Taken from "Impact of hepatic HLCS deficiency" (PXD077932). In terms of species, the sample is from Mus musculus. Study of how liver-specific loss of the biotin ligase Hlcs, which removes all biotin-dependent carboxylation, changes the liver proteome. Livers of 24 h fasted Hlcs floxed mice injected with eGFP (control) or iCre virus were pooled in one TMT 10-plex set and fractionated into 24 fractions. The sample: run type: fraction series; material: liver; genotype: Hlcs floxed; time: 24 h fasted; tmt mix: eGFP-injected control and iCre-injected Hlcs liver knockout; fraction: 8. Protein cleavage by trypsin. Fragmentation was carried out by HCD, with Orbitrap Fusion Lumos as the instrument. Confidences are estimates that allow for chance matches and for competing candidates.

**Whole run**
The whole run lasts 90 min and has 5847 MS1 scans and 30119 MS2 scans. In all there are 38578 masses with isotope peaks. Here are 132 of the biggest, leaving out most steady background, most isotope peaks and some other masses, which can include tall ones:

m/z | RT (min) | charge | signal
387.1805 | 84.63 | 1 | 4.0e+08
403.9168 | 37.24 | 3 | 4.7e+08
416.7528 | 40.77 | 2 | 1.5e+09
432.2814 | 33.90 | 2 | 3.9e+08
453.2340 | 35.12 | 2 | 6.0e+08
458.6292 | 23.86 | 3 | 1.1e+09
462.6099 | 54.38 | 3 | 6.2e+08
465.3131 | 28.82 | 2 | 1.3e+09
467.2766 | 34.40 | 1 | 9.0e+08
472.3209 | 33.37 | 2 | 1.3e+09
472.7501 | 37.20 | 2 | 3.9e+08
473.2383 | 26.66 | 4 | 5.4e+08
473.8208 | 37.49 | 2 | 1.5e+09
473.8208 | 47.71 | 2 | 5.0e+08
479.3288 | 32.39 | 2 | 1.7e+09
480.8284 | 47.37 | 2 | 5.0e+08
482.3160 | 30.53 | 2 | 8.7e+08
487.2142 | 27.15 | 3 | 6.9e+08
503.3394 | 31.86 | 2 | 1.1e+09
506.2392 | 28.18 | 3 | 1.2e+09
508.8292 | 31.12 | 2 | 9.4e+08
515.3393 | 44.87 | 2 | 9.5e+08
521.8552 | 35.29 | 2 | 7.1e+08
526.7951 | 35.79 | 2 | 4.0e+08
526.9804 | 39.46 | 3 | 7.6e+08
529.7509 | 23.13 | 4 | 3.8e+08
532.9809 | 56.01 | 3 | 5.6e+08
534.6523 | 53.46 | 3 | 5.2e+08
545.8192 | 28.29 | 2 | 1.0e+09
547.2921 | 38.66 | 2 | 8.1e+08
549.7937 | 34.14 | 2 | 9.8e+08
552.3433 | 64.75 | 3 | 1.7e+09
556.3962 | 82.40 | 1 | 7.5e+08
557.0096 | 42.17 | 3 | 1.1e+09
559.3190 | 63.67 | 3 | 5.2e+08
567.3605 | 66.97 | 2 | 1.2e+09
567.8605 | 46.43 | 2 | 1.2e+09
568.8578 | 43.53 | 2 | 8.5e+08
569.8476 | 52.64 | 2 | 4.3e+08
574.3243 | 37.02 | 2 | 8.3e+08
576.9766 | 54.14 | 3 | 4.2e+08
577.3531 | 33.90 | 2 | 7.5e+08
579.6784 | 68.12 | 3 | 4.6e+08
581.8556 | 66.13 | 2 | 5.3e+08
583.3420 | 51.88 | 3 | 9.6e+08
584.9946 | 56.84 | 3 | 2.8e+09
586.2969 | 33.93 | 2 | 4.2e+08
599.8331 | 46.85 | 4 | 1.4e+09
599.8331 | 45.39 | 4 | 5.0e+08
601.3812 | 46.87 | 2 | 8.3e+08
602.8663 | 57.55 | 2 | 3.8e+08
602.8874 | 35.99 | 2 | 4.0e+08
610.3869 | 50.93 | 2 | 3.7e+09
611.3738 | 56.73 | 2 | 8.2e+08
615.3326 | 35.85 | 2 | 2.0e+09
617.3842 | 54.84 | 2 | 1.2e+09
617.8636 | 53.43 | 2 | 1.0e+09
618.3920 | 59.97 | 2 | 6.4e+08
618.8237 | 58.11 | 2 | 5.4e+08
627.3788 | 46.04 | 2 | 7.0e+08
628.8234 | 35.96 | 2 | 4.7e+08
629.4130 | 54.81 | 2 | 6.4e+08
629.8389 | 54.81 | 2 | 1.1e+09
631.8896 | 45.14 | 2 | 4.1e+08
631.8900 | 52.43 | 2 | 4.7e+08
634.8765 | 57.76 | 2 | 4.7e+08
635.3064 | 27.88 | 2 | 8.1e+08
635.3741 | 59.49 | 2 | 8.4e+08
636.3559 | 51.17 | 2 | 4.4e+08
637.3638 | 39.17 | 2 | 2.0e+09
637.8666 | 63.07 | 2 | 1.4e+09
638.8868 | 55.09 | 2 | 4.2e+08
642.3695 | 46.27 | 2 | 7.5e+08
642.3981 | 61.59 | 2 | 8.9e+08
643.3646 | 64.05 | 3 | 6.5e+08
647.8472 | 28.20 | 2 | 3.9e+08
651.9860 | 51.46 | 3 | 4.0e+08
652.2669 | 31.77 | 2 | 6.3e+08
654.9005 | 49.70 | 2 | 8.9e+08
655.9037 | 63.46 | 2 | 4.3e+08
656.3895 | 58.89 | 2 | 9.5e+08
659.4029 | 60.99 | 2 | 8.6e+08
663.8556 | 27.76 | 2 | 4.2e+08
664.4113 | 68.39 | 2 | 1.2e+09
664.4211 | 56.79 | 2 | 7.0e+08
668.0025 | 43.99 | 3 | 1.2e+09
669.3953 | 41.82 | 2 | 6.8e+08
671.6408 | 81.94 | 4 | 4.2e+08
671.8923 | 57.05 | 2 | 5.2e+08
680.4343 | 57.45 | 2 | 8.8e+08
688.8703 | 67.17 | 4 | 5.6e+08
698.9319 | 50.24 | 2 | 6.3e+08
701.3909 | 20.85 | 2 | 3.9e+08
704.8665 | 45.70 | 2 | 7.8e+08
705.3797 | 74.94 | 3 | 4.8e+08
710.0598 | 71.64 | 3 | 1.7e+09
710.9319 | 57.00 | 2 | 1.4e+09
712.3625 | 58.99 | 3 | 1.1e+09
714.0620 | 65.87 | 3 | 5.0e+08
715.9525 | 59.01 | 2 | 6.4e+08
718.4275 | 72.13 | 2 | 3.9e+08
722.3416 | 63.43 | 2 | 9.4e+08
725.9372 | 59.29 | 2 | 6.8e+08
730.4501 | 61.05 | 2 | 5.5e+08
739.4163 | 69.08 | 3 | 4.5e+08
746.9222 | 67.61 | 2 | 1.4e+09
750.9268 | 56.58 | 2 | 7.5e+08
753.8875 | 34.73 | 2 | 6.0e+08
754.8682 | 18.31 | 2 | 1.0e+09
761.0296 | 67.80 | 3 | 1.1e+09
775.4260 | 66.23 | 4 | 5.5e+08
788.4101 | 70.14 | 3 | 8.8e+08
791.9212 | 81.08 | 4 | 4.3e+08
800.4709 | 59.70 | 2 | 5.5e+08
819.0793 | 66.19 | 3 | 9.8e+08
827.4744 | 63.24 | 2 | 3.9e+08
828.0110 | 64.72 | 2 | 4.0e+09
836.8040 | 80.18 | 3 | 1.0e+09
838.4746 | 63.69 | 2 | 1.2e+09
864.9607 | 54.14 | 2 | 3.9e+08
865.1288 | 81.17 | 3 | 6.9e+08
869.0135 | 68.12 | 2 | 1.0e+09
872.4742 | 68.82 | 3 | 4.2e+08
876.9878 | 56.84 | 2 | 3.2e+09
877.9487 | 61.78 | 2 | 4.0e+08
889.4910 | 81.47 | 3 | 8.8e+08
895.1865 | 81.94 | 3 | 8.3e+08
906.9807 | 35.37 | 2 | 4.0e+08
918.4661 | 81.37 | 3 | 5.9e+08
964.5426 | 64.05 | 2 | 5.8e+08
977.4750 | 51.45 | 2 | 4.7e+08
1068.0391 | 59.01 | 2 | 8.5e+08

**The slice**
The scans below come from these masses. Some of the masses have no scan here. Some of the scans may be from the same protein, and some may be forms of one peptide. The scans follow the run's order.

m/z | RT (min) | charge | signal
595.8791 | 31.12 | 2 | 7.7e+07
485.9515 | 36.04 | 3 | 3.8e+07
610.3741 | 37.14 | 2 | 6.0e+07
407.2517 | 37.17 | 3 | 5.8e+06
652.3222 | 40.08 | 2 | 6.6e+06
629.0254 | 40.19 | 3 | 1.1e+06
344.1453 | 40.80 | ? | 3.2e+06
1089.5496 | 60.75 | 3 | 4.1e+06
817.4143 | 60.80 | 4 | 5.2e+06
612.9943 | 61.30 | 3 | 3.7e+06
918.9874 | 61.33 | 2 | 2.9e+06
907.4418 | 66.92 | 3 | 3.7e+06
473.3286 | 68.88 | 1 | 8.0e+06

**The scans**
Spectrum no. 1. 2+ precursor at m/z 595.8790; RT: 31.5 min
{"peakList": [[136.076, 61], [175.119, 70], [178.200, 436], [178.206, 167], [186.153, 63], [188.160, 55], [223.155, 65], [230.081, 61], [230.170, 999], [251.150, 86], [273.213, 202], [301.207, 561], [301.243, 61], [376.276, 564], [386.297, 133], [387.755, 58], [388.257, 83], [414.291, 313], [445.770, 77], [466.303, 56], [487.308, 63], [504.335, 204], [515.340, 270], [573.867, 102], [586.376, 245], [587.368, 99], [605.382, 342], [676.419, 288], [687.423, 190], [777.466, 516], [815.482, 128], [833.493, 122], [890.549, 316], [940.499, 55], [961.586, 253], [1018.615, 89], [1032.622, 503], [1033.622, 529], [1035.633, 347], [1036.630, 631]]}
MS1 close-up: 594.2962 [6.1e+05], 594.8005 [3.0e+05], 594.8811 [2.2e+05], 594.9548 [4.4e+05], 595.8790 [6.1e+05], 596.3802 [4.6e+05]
Peak labels: -
Matches: unknown

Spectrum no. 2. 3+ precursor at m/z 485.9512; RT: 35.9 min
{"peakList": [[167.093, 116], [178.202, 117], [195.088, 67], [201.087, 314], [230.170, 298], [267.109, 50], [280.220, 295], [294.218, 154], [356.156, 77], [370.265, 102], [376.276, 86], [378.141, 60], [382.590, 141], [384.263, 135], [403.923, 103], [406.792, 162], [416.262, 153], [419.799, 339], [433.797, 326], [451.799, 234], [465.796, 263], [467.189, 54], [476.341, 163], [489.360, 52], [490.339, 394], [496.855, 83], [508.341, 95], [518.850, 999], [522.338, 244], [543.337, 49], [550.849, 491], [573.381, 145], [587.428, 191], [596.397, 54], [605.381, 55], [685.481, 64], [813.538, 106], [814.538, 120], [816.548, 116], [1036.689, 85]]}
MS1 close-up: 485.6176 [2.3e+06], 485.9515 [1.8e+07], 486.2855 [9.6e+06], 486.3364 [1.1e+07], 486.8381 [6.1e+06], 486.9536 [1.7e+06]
Peak labels: 356.156 y3; 587.428 b1; 294.218 b1(2+); 416.262 b3(2+); 465.796 b4(2+); 522.338 b5(2+); 550.849 b6(2+); 201.087 y2-18; 1036.689 b6-64; 230.170 cleaved tag
Matches:
- [TMT6plex]-K[TMT6plex]PM[Oxidation]VLGHEA	0.95
Source protein: Sorbitol dehydrogenase (Sord, Q64442)

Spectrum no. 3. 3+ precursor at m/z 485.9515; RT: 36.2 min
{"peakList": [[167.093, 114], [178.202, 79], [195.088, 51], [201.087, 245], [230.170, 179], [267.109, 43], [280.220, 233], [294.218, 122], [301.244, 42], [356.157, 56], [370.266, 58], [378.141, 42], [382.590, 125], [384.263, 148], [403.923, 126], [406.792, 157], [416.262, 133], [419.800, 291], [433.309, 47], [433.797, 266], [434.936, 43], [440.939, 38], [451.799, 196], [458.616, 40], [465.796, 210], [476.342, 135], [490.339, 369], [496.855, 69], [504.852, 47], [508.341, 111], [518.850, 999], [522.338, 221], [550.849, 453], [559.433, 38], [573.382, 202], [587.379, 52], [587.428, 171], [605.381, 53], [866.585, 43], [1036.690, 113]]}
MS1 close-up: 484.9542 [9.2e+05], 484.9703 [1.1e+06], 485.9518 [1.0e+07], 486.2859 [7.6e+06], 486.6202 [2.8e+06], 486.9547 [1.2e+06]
The same precursor as scan 2 and at about the same time. Shared peaks include scan 2's b1, b1(2+), b3(2+), b4(2+), b5(2+), b6(2+) and y3.
Peak labels: 356.157 y3; 587.428 b1; 294.218 b1(2+); 416.262 b3(2+); 465.796 b4(2+); 522.338 b5(2+); 550.849 b6(2+); 201.087 y2-18; 866.585 b4-64; 1036.690 b6-64; 559.433 a1; 230.170 cleaved tag
Matches:
- [TMT6plex]-K[TMT6plex]PM[Oxidation]VLGHEA	0.95
Source protein: Sorbitol dehydrogenase (Sord, Q64442)

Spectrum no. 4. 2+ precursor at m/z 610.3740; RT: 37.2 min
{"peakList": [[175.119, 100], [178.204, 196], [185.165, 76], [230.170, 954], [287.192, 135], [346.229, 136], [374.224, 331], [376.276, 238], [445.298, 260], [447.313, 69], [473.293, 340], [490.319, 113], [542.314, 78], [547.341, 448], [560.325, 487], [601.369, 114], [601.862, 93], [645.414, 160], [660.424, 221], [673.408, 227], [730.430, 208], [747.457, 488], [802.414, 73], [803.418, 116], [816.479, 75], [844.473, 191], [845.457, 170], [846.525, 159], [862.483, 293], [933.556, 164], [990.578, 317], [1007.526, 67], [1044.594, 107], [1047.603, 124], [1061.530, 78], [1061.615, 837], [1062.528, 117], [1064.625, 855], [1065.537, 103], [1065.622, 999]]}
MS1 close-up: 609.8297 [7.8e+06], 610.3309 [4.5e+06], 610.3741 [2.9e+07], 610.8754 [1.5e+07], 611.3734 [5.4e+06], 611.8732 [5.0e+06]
Peak labels: 376.276 y1; 490.319 y2; 547.341 y3; 660.424 y4; 747.457 y5; 846.525 y6; 933.556 y7; 287.192 b1; 374.224 b2; 473.293 b3; 560.325 b4; 673.408 b5; 730.430 b6; 844.473 b7; 542.314 b4-18; 346.229 a2; 445.298 a3; 645.414 a5; 816.479 a7; 601.369 parent-18(2+); 601.862 parent-17(2+); 230.170 cleaved tag
Matches:
- [TMT6plex]-GSVSLGNK[TMT6plex]	0.99
Source protein: Sorbitol dehydrogenase (Sord, Q64442)

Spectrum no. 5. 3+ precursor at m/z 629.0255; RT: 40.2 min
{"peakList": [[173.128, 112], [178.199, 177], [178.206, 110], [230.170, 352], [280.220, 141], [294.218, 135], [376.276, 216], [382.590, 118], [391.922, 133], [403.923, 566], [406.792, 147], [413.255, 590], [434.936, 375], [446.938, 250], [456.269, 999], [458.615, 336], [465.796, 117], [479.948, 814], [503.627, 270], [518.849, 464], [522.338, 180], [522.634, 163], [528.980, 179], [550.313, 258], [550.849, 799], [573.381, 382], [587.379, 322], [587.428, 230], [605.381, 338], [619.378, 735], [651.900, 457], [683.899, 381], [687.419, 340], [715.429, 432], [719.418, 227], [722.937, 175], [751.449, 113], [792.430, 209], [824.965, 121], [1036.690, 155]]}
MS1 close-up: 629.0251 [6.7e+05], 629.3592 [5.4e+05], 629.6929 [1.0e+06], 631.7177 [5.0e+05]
Compared with scan 3, this peptide measures about 429.22 Da heavier. Recurring here: scan 3's b1, b1(2+), b4(2+), b5(2+) and b6(2+).
Peak labels: 587.428 b1; 294.218 b1(2+); 465.796 b4(2+); 522.338 b5(2+); 550.849 b6(2+); 619.378 b7(2+); 683.899 b8(2+); 719.418 b9(2+); 1036.690 b6-64; 824.965 b12-18(2+); 230.170 cleaved tag
Matches:
- [TMT6plex]-K[TMT6plex]PM[Oxidation]VLGHEAAGTVT	0.98
Source protein: Sorbitol dehydrogenase (Sord, Q64442)

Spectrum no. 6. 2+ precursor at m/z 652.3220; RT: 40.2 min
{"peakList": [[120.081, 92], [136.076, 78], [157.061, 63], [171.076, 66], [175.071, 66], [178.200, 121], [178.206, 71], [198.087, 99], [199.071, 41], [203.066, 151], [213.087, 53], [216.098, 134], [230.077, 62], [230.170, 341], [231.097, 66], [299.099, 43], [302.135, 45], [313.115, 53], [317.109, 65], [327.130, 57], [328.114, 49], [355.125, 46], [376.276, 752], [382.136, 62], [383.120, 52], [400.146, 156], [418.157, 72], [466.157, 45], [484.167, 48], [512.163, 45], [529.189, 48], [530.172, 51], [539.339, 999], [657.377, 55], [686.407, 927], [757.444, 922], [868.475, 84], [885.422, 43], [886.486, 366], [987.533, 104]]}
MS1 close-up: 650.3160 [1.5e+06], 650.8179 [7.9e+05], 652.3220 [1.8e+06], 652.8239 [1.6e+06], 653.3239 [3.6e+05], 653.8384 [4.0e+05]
Peak labels: 376.276 y1; 539.339 y2; 686.407 y3; 757.444 y4; 886.486 y5; 987.533 y6; 203.066 b2; 317.109 b3; 418.157 b4; 868.475 y5-18; 299.099 b3-18; 400.146 b4-18; 529.189 b5-18; 530.172 b5-17; 175.071 a2; 198.087 internal-NT-18; 213.087 internal-TE-18; 216.098 internal-NT; 230.077 internal-DN; 231.097 internal-TE; 302.135 internal-TEA; 120.081 immonium F; 136.076 immonium Y; 230.170 cleaved tag
Matches:
- SDNTEAFYK[TMT6plex]	0.99
Source protein: DnaJ homolog subfamily C member 3 (Dnajc3, Q91YW3)

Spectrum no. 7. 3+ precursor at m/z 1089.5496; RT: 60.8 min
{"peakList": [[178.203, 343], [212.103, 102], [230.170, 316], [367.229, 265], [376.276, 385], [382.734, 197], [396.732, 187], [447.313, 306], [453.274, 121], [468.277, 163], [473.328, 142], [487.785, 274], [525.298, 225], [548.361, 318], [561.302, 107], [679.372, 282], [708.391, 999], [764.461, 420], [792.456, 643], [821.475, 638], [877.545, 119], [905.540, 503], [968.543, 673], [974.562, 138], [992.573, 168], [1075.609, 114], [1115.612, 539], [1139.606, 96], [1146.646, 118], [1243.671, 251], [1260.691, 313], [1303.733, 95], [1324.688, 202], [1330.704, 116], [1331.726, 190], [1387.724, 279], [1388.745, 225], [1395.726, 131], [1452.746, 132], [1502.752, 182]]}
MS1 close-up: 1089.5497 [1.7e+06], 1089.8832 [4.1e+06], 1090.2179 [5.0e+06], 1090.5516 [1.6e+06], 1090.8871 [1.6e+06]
Peak labels: 376.276 y1; 447.313 y2; 548.361 y3; 708.391 y4; 821.475 y5; 968.543 y6; 1115.612 y7; 1243.671 y8; 1330.704 y9; 1387.724 y10; 1502.752 y11; 367.229 b1; 468.277 b2; 525.298 b3; 679.372 b5; 792.456 b6; 396.732 b6(2+); 905.540 b7; 453.274 b7(2+); 992.573 b8; 1139.606 b9; 1324.688 b11; 1395.726 b12; 1452.746 b13; 974.562 b8-18; 487.785 b8-18(2+); 1075.609 b9-64; 561.302 b9-18(2+); 1146.646 b10-64; 1260.691 b11-64; 1331.726 b12-64; 1388.745 b13-64; 764.461 a6; 877.545 a7; 212.103 internal-PN; 230.170 cleaved tag
Matches:
- [TMT6plex]-HTGPGILSM[Oxidation]ANAGPNTN[Deamidated]GSQFFIC[Carbamidomethyl]TAK[TMT6plex]	0.98
Source protein: Peptidyl-prolyl cis-trans isomerase A (Ppia, P17742)

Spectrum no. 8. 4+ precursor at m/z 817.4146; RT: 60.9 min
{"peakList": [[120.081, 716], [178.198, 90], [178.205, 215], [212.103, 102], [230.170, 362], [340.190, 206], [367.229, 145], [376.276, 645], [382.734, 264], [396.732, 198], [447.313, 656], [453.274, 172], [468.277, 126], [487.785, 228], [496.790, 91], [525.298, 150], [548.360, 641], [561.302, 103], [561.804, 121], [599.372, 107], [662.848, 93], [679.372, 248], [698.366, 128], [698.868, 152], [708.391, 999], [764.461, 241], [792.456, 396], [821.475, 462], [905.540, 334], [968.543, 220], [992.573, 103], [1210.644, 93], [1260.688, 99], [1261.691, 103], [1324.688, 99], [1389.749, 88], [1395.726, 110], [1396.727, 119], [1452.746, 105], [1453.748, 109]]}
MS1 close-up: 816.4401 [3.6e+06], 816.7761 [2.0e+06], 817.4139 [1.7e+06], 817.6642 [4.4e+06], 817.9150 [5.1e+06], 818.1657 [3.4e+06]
The same neutral mass as scan 7, at another charge and at about the same time. Recurring here: that scan's b12, b13, y1, y2, y3, y4, y5 and y6.
Peak labels: 376.276 y1; 447.313 y2; 548.360 y3; 708.391 y4; 821.475 y5; 968.543 y6; 367.229 b1; 468.277 b2; 525.298 b3; 679.372 b5; 340.190 b5(2+); 792.456 b6; 396.732 b6(2+); 905.540 b7; 453.274 b7(2+); 992.573 b8; 496.790 b8(2+); 1210.644 b10; 1324.688 b11; 662.848 b11(2+); 1395.726 b12; 698.366 b12(2+); 1452.746 b13; 487.785 b8-18(2+); 561.302 b9-18(2+); 1260.688 b11-64; 764.461 a6; 212.103 internal-PN; 120.081 immonium F; 230.170 cleaved tag; 561.804 b9-18(2+) M+1; 698.868 b12(2+) M+1; 1261.691 b11-64 M+1; 1396.727 b12 M+1; 1453.748 b13 M+1
Matches:
- [TMT6plex]-HTGPGILSM[Oxidation]ANAGPNTN[Deamidated]GSQFFIC[Carbamidomethyl]TAK[TMT6plex]	0.80
- [TMT6plex]-HTGPGILSM[Oxidation]ANAGPN[Deamidated]TNGSQFFIC[Carbamidomethyl]TAK[TMT6plex]	0.15
Source protein: Peptidyl-prolyl cis-trans isomerase A (Ppia, P17742)

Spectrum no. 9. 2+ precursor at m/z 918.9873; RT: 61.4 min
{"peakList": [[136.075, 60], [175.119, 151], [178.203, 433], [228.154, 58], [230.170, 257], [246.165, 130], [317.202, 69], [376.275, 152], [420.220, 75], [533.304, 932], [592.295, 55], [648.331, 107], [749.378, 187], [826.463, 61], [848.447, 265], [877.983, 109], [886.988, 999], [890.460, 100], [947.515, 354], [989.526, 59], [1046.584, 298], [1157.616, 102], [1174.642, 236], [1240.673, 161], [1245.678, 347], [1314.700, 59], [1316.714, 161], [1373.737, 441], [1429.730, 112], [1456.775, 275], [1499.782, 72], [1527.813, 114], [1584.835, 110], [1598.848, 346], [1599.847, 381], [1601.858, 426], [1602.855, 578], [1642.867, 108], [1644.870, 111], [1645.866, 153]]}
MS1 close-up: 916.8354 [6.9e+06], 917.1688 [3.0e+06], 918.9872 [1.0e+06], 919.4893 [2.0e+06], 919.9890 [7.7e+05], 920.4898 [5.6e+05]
Peak labels: 175.119 y1; 420.220 y4; 533.304 y5; 648.331 y6; 749.378 y7; 848.447 y8; 947.515 y9; 1046.584 y10; 1174.642 y11; 1245.678 y12; 1316.714 y13; 1373.737 y14; 592.295 b4; 890.460 b7; 989.526 b8; 1157.616 y11-17; 230.170 cleaved tag
Matches:
- [TMT6plex]-AM[Dioxidation]GAAQVVVTDLSASR	0.90
Source protein: Sorbitol dehydrogenase (Sord, Q64442)

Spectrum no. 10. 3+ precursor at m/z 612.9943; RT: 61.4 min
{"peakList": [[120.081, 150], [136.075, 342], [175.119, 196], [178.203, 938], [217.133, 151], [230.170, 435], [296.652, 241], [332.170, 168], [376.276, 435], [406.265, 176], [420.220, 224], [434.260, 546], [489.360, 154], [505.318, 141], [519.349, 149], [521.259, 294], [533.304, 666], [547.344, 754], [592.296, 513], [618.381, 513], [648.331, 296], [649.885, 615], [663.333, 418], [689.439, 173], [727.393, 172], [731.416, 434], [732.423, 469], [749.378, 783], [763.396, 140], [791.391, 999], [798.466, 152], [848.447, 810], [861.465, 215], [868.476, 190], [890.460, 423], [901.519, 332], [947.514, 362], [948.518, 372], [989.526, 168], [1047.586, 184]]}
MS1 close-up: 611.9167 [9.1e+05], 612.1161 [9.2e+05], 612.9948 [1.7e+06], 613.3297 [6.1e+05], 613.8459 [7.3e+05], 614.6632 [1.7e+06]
The same neutral mass as scan 9, in a different charge state and at about the same time. Recurring here: scan 9's b8, y1, y4, y5, y6, y7, y8 and y9.
Peak labels: 175.119 y1; 420.220 y4; 533.304 y5; 648.331 y6; 749.378 y7; 848.447 y8; 947.514 y9; 521.259 b3; 592.296 b4; 663.333 b5; 791.391 b6; 890.460 b7; 989.526 b8; 763.396 a6; 230.170 cleaved tag; 948.518 y9 M+1
Matches:
- [TMT6plex]-AM[Dioxidation]GAAQVVVTDLSASR	0.85
- something unlisted	0.15
Source protein: Sorbitol dehydrogenase (Sord, Q64442)

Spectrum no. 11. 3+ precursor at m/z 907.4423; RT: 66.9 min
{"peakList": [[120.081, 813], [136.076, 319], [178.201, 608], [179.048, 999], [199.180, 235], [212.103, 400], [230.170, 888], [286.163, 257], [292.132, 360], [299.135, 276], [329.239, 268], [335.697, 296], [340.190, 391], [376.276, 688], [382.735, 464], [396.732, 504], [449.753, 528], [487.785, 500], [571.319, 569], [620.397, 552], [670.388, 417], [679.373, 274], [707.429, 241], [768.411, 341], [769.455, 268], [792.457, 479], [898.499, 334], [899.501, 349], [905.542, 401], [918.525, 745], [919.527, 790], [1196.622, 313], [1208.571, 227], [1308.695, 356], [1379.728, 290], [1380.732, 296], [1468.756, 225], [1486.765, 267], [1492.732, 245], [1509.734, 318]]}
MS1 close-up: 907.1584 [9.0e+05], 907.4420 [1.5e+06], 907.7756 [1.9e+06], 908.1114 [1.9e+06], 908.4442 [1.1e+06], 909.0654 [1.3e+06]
Compared with scan 7, this peptide measures about 546.32 Da lighter. Recurring here: that scan's b5, b6, b6(2+) and b7.
Peak labels: 179.048 y1; 292.132 y2; 679.373 b5; 340.190 b5(2+); 792.457 b6; 396.732 b6(2+); 905.542 b7; 1308.695 b11; 1379.728 b12; 487.785 b8-18(2+); 212.103 internal-GPG; 120.081 immonium F; 230.170 cleaved tag; 1380.732 b12 M+1
Matches:
- [TMT6plex]-HTGPGILSMANAGPNTNGSQFFIC[Carbamidomethyl]	0.90
Source protein: Peptidyl-prolyl cis-trans isomerase A (Ppia, P17742)

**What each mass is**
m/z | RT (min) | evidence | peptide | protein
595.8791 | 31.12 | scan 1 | unknown | -
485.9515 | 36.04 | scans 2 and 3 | [TMT6plex]-K[TMT6plex]PM[Oxidation]VLGHEA | Sord
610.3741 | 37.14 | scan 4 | [TMT6plex]-GSVSLGNK[TMT6plex] | Sord
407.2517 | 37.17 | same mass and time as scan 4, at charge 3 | [TMT6plex]-GSVSLGNK[TMT6plex] | Sord
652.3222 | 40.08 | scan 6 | SDNTEAFYK[TMT6plex] | Dnajc3
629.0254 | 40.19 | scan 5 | [TMT6plex]-K[TMT6plex]PM[Oxidation]VLGHEAAGTVT | Sord
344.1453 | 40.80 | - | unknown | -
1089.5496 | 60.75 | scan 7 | [TMT6plex]-HTGPGILSM[Oxidation]ANAGPNTN[Deamidated]GSQFFIC[Carbamidomethyl]TAK[TMT6plex] | Ppia
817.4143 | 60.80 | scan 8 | [TMT6plex]-HTGPGILSM[Oxidation]ANAGPNTN[Deamidated]GSQFFIC[Carbamidomethyl]TAK[TMT6plex] (site uncertain) | Ppia
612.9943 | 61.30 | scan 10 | [TMT6plex]-AM[Dioxidation]GAAQVVVTDLSASR | Sord
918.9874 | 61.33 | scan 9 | [TMT6plex]-AM[Dioxidation]GAAQVVVTDLSASR | Sord
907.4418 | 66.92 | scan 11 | [TMT6plex]-HTGPGILSMANAGPNTNGSQFFIC[Carbamidomethyl] | Ppia
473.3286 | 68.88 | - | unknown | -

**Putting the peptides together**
- Scans 2, 3, 4, 5, 9 and 10: 4 peptides of Sorbitol dehydrogenase (Sord, Q64442). These scans cover residues 64-77, 168-175 and 194-209 of its 357 residues.
- Scans 7, 8 and 11: 2 peptides of Peptidyl-prolyl cis-trans isomerase A (Ppia, P17742). These scans cover residues 92-118 of its 164 residues.